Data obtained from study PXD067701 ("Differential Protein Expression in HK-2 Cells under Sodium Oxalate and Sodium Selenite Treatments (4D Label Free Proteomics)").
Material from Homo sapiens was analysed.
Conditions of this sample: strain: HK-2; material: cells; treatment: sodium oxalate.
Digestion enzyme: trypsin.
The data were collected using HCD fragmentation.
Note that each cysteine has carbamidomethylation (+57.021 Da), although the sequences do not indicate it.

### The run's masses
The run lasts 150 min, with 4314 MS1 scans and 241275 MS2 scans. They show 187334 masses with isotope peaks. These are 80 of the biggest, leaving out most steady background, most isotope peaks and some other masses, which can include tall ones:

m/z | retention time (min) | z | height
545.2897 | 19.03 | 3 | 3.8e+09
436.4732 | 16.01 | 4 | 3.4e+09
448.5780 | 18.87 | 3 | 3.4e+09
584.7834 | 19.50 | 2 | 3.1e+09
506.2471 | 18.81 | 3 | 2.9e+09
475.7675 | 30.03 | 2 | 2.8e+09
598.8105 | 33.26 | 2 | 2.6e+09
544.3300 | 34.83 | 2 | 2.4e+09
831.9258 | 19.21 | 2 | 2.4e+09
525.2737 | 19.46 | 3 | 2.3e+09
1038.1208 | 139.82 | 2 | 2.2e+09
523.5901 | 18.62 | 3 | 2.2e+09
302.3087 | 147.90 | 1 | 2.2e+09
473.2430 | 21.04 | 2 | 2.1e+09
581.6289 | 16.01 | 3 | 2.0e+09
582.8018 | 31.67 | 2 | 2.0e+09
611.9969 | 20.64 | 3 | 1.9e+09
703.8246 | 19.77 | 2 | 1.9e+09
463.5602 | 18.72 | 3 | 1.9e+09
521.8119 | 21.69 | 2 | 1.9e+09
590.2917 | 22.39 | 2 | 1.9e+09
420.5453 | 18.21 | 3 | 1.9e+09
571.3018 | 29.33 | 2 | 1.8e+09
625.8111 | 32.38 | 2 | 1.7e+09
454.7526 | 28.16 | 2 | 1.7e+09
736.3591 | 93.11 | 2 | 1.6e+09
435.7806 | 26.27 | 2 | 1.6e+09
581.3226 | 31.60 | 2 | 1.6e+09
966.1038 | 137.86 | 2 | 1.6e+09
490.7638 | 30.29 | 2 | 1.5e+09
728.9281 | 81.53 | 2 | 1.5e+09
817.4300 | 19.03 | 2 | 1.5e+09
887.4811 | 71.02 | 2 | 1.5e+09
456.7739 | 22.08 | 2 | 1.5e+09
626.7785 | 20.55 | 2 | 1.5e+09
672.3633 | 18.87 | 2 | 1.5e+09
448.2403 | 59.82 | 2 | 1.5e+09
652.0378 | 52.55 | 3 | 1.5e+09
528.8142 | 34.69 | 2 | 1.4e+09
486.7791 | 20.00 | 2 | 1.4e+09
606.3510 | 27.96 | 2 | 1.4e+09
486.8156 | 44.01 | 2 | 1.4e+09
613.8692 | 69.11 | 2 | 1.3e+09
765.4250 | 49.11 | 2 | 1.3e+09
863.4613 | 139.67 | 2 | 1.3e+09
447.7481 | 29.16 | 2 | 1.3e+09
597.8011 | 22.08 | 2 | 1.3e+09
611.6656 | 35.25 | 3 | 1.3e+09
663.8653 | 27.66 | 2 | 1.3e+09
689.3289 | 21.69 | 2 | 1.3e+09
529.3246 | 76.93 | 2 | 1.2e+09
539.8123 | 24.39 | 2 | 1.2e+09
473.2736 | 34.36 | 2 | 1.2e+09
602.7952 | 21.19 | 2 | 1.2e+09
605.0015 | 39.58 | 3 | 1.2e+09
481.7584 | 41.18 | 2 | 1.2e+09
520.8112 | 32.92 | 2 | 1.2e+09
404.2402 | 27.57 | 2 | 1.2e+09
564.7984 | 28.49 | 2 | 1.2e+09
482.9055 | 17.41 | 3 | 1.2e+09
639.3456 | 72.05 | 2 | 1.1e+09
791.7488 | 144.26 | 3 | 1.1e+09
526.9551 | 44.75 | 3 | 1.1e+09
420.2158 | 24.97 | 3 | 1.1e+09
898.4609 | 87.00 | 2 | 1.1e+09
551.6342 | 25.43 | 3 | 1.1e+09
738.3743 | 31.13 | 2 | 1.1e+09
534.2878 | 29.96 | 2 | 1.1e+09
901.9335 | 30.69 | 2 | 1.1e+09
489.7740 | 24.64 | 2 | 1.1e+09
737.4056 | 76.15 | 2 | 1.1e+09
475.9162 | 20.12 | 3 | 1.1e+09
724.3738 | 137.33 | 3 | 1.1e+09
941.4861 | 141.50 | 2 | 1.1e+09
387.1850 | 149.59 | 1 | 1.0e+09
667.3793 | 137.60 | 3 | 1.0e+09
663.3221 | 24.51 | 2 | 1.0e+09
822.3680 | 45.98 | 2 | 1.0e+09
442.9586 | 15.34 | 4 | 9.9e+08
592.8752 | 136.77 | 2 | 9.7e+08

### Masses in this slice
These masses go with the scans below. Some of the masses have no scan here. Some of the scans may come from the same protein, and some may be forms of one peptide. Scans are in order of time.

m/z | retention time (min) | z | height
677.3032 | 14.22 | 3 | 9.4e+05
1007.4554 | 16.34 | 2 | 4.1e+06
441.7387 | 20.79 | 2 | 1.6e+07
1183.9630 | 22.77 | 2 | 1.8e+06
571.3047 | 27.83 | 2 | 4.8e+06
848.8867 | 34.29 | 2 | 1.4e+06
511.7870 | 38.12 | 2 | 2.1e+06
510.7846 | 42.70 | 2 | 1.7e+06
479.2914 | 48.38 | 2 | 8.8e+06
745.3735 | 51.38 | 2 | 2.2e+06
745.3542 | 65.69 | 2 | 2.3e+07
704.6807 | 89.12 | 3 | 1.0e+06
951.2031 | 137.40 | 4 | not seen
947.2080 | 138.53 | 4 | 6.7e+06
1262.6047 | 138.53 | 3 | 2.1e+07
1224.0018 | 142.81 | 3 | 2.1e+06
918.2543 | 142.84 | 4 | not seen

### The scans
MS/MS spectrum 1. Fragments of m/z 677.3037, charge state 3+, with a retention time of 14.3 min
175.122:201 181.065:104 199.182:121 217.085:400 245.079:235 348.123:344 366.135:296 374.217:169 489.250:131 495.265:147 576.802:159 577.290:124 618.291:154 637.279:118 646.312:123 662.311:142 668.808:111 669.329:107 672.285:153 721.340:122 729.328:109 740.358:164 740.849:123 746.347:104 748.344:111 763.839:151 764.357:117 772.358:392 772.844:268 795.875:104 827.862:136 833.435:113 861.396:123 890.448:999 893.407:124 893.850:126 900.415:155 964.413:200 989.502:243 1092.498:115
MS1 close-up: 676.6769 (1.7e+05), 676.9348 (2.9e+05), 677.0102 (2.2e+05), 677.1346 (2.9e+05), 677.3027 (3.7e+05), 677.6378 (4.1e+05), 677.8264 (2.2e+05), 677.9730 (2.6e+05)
Likeliest peptide: DENQSINHQM[Oxidation]AQEDAQR (0.99)
From: Annexin A7 (ANXA7, P20073)
Fragment ions:
175.122,y1
217.085,a2
245.079,b2
374.217,y3
489.250,y4
618.291,y5
672.285,y11++
729.328,y6-NH3
740.358,y13-CH4SO++
746.347,y6
763.839,y13-NH3++
772.358,y13++
827.862,y14-NH3++
893.407,y15++
964.413,y8
1092.498,y9

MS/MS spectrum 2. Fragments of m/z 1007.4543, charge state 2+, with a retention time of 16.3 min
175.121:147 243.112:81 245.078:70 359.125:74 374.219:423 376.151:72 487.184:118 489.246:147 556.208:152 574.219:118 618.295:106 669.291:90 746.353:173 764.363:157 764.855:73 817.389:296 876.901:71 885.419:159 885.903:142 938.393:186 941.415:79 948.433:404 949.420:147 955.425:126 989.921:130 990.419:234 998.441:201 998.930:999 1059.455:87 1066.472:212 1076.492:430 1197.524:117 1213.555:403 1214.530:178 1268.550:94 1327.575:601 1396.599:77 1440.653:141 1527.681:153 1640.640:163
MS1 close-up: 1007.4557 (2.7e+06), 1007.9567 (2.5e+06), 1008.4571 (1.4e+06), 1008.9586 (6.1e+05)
Compared with scan 1, this peptide measures about 16.00 Da lighter. Shared peaks include that scan's b2, y1, y3, y4, y5 and y6. Moved by the same mass, divided by the ion's charge: scan 1's y8 to 948.433, y9 to 1076.492, y13++ to 764.363, y15++ to 885.419.
Likeliest peptide: DENQSINHQMAQEDAQR (0.99)
From: Annexin A7 (ANXA7, P20073)
Fragment ions:
175.121,y1
243.112,int(NQ)
245.078,b2
359.125,b3
374.219,y3
487.184,b4
489.246,y4
556.208,b5-H2O
574.219,b5
618.295,y5
669.291,b6-H2O
746.353,y6
764.363,y13++
817.389,y7
876.901,y15-NH3++
885.419,y15++
938.393,b8
941.415,y16-NH3++
948.433,y8
998.441,precursor-H2O++
998.930,precursor-NH3++
1059.455,y9-NH3
1066.472,b9
1076.492,y9
1197.524,b10
1213.555,y10
1268.550,b11
1327.575,y11
1396.599,b12

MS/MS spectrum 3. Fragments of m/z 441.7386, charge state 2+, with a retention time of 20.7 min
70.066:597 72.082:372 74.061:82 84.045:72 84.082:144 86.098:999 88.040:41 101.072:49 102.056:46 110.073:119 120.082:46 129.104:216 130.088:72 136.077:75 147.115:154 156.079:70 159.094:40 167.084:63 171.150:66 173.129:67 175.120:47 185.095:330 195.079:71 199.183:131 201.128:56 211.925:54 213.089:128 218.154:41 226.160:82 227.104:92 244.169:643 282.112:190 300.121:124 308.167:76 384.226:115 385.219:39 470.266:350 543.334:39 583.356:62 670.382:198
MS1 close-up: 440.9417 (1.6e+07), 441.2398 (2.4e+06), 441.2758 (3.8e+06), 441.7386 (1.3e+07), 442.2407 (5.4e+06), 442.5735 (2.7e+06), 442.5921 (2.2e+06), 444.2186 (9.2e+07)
Likeliest peptide: DPSLPEPK (0.99)
From: Asparagine--tRNA ligase, cytoplasmic (NARS1, O43776)
Fragment ions:
70.066,imm P
84.045,imm E-H2O
84.082,imm K-NH3
86.098,imm L/I
88.040,a1
102.056,imm E
129.104,y1-H2O
130.088,y1-NH3
147.115,y1
173.129,int(SL-CO)
185.095,a2
195.079,b2-H2O
201.128,int(SL)
213.089,b2
226.160,y2-H2O
227.104,int(PE)
244.169,y2
282.112,b3-H2O
300.121,b3
384.226,y7++
470.266,y4
583.356,y5
670.382,y6

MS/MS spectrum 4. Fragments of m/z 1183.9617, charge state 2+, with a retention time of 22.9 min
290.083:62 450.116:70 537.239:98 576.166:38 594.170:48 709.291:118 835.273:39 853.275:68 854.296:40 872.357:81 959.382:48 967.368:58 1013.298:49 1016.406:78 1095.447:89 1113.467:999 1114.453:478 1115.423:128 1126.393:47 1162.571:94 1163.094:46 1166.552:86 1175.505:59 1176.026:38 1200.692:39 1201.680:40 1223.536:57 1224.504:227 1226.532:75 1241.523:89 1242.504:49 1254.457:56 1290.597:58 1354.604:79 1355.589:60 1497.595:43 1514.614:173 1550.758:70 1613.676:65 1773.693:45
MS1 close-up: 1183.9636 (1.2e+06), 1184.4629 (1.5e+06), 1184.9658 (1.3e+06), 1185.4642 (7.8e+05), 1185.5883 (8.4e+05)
Likeliest peptide: CECGSCVCIQPGSYGDTCEK (0.99)
From: Integrin beta-3 (ITGB3, P05106)
Fragment ions:
290.083,b2
450.116,b3
537.239,y4
576.166,b5-H2O
594.170,b5
709.291,y6
835.273,b7-H2O
853.275,b7
872.357,y7
959.382,y8
1013.298,b8
1016.406,y9
1095.447,y10-H2O
1113.467,y10
1126.393,b9
1224.504,y11-NH3
1241.523,y11
1254.457,b10
1354.604,y12
1497.595,y13-NH3
1514.614,y13
1613.676,y14

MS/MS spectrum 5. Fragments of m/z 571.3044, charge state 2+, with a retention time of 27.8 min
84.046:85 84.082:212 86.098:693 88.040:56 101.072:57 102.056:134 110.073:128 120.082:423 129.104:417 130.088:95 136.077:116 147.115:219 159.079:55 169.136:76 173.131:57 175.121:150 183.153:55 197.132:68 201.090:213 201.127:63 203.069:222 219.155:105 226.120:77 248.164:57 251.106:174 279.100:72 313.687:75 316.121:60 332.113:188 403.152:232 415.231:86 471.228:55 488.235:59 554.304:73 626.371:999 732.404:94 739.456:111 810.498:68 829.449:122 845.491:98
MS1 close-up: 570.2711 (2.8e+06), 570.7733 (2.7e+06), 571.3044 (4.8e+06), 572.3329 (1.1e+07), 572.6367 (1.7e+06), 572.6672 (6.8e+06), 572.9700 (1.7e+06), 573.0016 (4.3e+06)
Likeliest peptide: SDEALPLGSPR (0.99)
From: Integrin beta-3 (ITGB3, P05106)
Fragment ions:
84.046,imm E-H2O
86.098,imm L/I
88.040,imm D
102.056,imm E
175.121,y1
201.090,int(EA)
203.069,b2
313.687,y6++
332.113,b3
403.152,b4
626.371,y6
739.456,y7
810.498,y8

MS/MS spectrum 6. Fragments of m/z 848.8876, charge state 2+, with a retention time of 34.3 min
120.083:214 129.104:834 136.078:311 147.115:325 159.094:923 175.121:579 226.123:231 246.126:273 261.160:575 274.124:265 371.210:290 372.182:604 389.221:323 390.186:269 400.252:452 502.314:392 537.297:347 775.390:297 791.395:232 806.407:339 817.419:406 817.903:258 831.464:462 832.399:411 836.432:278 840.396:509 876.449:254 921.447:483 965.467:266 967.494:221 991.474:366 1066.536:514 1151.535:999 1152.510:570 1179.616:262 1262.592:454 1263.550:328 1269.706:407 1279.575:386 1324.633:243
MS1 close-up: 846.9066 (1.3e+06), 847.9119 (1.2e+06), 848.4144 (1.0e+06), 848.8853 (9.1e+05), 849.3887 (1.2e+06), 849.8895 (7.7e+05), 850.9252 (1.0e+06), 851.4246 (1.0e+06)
Likeliest peptide: GSSWQCDTCLLQNK (0.99)
From: Nuclear pore complex protein Nup153 (NUP153, P49790)
Fragment ions:
129.104,y1-H2O
147.115,y1
159.094,imm W
261.160,y2
371.210,y3-H2O
389.221,y3
502.314,y4
1151.535,y9
1262.592,y10-NH3
1279.575,y10

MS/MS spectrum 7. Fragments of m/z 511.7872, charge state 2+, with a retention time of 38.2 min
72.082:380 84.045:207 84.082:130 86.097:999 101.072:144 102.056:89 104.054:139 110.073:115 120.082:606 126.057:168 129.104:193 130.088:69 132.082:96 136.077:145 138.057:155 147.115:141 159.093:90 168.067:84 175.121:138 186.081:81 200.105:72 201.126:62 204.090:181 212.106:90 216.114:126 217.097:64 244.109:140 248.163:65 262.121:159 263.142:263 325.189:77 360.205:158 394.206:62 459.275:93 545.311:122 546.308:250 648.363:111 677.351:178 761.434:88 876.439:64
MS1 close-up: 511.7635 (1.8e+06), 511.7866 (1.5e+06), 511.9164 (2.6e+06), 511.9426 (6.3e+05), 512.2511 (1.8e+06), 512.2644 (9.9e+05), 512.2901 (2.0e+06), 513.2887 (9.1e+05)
Likeliest peptide: FNLGTIETK (0.70)
From: Nuclear pore complex protein Nup153 (NUP153, P49790), if the peptide is right
Fragment ions:
84.045,imm E-H2O
84.082,imm K-NH3
86.097,imm L/I
102.056,imm E
120.082,imm F
129.104,y1-H2O
130.088,y1-NH3
147.115,y1
244.109,b2-H2O
248.163,y2
262.121,b2
648.363,y6

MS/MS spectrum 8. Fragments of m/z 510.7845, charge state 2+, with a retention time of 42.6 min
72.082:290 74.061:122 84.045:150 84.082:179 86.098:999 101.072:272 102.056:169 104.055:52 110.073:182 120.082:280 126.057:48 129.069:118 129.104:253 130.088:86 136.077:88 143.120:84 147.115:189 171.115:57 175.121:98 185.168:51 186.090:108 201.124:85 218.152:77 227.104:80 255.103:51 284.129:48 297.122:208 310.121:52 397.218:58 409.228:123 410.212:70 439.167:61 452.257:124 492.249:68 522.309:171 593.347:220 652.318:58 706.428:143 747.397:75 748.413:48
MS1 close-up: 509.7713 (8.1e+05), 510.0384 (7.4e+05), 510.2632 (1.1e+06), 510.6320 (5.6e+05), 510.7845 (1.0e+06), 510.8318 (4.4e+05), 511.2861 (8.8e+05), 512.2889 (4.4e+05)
Likeliest peptide: EGQLALSFR (0.99)
From: ATP-binding cassette sub-family D member 1 (ABCD1, P33897)
Fragment ions:
84.045,imm E-H2O
86.098,imm L/I
101.072,imm Q
102.056,a1
120.082,imm F
175.121,y1
201.124,int(LS)
297.122,b3-H2O
409.228,y7-NH3++
522.309,y4
593.347,y5
706.428,y6

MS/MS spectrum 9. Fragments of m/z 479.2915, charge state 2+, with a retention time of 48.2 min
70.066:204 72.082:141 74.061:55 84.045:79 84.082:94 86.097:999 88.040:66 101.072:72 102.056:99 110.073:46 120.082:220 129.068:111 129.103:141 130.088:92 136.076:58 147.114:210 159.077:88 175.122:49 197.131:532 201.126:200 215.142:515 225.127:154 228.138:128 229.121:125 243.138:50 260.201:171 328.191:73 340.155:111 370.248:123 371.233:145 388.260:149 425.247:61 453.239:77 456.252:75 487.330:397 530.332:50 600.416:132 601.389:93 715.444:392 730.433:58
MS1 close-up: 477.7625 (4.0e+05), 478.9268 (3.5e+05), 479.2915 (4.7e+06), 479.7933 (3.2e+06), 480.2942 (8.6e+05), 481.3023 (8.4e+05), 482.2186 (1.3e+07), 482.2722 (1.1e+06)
Likeliest peptide: EIDLVQIK (0.99)
From: Annexin A7 (ANXA7, P20073)
Fragment ions:
72.082,imm V
84.045,imm E-H2O
84.082,imm K-NH3
86.097,imm L/I
88.040,imm D
101.072,imm Q
102.056,a1
129.103,y1-H2O
130.088,y1-NH3
147.114,y1
201.126,int(ID-CO)
215.142,a2
225.127,b2-H2O
228.138,int(VQ)
229.121,int(ID)
243.138,b2
260.201,y2
328.191,int(DLV)
340.155,b3-H2O
370.248,y3-H2O
371.233,y3-NH3
388.260,y3
453.239,b4-H2O
456.252,int(DLVQ)
487.330,y4
600.416,y5
715.444,y6

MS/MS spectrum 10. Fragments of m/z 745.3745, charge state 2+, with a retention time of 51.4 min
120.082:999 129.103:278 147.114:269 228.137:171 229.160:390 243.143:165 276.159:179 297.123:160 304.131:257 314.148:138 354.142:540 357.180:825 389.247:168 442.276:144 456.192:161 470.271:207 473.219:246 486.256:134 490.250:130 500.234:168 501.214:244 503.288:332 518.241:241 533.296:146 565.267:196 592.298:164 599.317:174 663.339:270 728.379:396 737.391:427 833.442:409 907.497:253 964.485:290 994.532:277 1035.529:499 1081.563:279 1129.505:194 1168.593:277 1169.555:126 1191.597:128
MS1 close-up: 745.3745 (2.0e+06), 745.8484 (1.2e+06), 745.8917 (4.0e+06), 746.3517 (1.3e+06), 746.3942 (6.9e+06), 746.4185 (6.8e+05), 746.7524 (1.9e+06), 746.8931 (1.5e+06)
Likeliest peptide: SSFSSSGIGFGESLK (0.99)
From: Nuclear pore complex protein Nup153 (NUP153, P49790)
Fragment ions:
120.082,imm F
129.103,y1-H2O
147.114,y1
228.137,int(GIG)
304.131,b3-H2O
533.296,y5
663.339,y6-NH3
737.391,y7
833.442,y8-NH3
907.497,y9
994.532,y10
1081.563,y11
1168.593,y12

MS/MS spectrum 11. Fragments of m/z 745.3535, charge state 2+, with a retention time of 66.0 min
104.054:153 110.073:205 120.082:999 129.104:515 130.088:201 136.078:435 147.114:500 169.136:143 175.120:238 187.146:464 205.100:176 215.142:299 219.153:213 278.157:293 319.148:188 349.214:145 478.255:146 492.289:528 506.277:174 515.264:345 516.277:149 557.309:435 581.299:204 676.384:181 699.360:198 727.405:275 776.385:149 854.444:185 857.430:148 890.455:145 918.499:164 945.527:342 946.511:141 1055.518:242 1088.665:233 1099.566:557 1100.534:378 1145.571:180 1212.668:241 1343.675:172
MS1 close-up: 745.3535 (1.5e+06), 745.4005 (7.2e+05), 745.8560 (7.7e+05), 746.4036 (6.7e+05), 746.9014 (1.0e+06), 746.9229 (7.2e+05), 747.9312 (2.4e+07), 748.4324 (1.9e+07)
Likeliest peptide: FGNADMNTFPTFK (0.65)
From: ATP synthase peripheral stalk subunit F6, mitochondrial (ATP5PF, P18859), if the peptide is right
Fragment ions:
104.054,imm M
120.082,imm F
129.104,y1-H2O
130.088,y1-NH3
147.114,y1
205.100,b2
492.289,y4
854.444,y7

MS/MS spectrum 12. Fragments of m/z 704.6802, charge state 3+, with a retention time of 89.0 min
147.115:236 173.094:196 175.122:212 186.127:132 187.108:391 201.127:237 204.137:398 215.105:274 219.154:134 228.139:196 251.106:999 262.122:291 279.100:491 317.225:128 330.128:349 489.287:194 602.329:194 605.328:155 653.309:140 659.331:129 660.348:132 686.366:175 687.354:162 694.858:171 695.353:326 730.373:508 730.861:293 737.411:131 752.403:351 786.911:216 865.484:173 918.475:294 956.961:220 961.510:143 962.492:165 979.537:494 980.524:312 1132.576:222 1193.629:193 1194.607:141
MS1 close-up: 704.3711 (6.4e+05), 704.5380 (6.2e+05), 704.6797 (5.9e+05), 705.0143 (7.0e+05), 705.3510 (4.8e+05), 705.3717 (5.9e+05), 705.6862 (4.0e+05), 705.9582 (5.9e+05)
Likeliest peptide: DYFNLAANAGNSHAMAFLGK (0.90)
From: Protein sel-1 homolog 1 (SEL1L, Q9UBV2)
Fragment ions:
147.115,y1
186.127,y2-H2O
187.108,y2-NH3
204.137,y2
251.106,a2
279.100,b2
317.225,y3
653.309,b5
659.331,y13++
694.858,y14++
730.373,y15++
737.411,y7
786.911,y16++
961.510,y9
1132.576,y11

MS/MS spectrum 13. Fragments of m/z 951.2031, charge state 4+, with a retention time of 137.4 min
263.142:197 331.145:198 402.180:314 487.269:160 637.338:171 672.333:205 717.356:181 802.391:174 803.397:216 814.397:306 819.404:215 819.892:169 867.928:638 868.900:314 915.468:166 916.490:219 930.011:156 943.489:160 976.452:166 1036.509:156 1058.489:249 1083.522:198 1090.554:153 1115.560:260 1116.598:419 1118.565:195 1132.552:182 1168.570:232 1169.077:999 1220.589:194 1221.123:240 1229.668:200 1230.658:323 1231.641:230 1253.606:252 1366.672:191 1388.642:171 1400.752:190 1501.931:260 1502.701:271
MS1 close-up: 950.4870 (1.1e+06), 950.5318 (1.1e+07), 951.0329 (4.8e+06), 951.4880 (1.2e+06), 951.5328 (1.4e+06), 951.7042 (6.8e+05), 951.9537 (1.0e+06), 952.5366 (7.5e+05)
Likeliest peptide: VLM[Oxidation]VEEPSMNLEWLYGCPPPYHTFEEPVYMK (0.55) or VLMVEEPSM[Oxidation]NLEWLYGCPPPYHTFEEPVYMK (0.05)
Positional isomers that this scan does not fully resolve.
From: Cytochrome c oxidase subunit 1 (MT-CO1, P00395), if the peptide is right
Fragment ions for the leading candidate:
637.338,y5
717.356,b6
814.397,b7
867.928,y14++
976.452,y16++
1388.642,b12

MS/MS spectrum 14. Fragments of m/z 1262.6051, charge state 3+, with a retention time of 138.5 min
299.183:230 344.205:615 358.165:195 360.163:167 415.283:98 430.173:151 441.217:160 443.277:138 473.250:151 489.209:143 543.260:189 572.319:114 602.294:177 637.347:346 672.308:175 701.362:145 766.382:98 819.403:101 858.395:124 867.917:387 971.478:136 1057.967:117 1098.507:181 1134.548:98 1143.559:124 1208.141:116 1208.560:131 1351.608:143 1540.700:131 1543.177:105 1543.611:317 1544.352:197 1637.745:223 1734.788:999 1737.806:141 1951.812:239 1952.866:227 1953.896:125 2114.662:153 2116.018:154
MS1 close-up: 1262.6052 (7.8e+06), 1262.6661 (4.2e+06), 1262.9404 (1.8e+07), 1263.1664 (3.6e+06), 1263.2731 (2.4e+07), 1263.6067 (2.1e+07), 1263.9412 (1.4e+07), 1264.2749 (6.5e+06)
Likeliest peptide: VLMVEEPSMNLEWLYGCPPPYHTFEEPVYMK (0.90)
From: Cytochrome c oxidase subunit 1 (MT-CO1, P00395)
Fragment ions:
344.205,b3
358.165,int(VEE)
441.217,y3
443.277,b4
543.260,int(NLEW)
572.319,b5
637.347,y5
672.308,int(PSMNLE)
701.362,b6
766.382,y6
819.403,y13++
867.917,y14++
1057.967,y17++
1143.559,y9
1540.700,y12
1543.177,y25++
1637.745,y13
1734.788,y14

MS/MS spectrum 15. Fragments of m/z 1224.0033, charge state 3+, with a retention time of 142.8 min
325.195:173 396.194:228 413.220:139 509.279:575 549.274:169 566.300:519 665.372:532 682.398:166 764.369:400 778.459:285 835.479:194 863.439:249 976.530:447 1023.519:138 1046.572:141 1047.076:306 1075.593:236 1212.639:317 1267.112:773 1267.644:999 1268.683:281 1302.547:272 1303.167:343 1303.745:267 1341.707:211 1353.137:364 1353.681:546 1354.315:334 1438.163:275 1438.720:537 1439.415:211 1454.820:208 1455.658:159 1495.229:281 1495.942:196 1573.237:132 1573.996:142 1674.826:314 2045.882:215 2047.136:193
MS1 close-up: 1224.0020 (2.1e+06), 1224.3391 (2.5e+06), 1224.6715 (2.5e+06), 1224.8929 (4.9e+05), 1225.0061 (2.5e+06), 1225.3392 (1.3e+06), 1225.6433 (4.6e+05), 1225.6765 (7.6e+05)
Likeliest peptide: QLGNLGVLGITAPVQYGGSGLGYLEHVLVMEEISR (0.90)
From: Isovaleryl-CoA dehydrogenase, mitochondrial (IVD, P26440)
Fragment ions:
396.194,b4-NH3
413.220,b4
509.279,b5-NH3
566.300,b6-NH3
665.372,b7-NH3
682.398,b7
764.369,y6
778.459,b8-NH3
835.479,b9-NH3
863.439,y7
976.530,y8
1023.519,y19++
1075.593,y9
1212.639,y10
1341.707,y11
1674.826,y14

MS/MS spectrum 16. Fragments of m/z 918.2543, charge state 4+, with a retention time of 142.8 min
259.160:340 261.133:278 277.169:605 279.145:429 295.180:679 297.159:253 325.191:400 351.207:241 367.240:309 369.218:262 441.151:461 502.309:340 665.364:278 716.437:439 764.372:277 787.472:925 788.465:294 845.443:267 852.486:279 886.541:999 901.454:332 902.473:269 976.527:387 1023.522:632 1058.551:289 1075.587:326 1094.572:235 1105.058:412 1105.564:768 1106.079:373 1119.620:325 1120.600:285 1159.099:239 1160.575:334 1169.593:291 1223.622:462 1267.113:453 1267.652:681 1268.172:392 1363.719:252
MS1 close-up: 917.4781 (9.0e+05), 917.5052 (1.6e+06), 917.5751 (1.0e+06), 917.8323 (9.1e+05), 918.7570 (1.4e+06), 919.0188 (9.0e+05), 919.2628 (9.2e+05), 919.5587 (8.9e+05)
Same neutral mass as scan 15, at another charge and at about the same time. The peaks in common include that scan's y6, y8, y9 and y19++.
Likeliest peptide: QLGNLGVLGITAPVQYGGSGLGYLEHVLVMEEISR (0.60)
From: Isovaleryl-CoA dehydrogenase, mitochondrial (IVD, P26440), if the peptide is right
Fragment ions:
325.191,int(PVQ)
369.218,int(TAPV)
665.364,b7-NH3
764.372,y6
852.486,b9
902.473,y25+++
976.527,y8
1023.522,y19++
1058.551,y9-NH3
1075.587,y9
1105.058,y20++
1105.564,y20++ M+1
1160.575,y21-NH3++

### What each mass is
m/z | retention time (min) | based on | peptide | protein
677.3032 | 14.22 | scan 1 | DENQSINHQM[Oxidation]AQEDAQR | ANXA7
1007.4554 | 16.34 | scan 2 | DENQSINHQMAQEDAQR | ANXA7
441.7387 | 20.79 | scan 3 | DPSLPEPK | NARS1
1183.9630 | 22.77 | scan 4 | CECGSCVCIQPGSYGDTCEK | ITGB3
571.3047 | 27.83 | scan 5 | SDEALPLGSPR | ITGB3
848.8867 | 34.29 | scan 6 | GSSWQCDTCLLQNK | NUP153
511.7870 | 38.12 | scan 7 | FNLGTIETK (uncertain) | NUP153, if the peptide is right
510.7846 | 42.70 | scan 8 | EGQLALSFR | ABCD1
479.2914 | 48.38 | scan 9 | EIDLVQIK | ANXA7
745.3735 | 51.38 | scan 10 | SSFSSSGIGFGESLK | NUP153
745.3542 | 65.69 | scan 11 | FGNADMNTFPTFK (uncertain) | ATP5PF, if the peptide is right
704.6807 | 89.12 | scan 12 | DYFNLAANAGNSHAMAFLGK | SEL1L
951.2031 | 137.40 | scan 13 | VLM[Oxidation]VEEPSMNLEWLYGCPPPYHTFEEPVYMK (uncertain) | MT-CO1, if the peptide is right
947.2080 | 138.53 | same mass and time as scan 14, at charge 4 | VLMVEEPSMNLEWLYGCPPPYHTFEEPVYMK | MT-CO1
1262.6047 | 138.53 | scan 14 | VLMVEEPSMNLEWLYGCPPPYHTFEEPVYMK | MT-CO1
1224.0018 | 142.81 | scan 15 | QLGNLGVLGITAPVQYGGSGLGYLEHVLVMEEISR | IVD
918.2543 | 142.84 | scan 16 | QLGNLGVLGITAPVQYGGSGLGYLEHVLVMEEISR (uncertain) | IVD, if the peptide is right

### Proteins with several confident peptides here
- Scans 1, 2 and 9: 2 peptides of Annexin A7 (ANXA7, P20073). These scans cover residues 332-348 and 448-455 of its 488 residues.
- Scans 4 and 5: 2 peptides of Integrin beta-3 (ITGB3, P05106). These scans cover residues 53-63 and 607-626 of its 788 residues.
- Scans 6 and 10: 2 peptides of Nuclear pore complex protein Nup153 (NUP153, P49790). These scans cover residues 643-657 and 659-672 of its 1475 residues. Scan 7 may belong here too.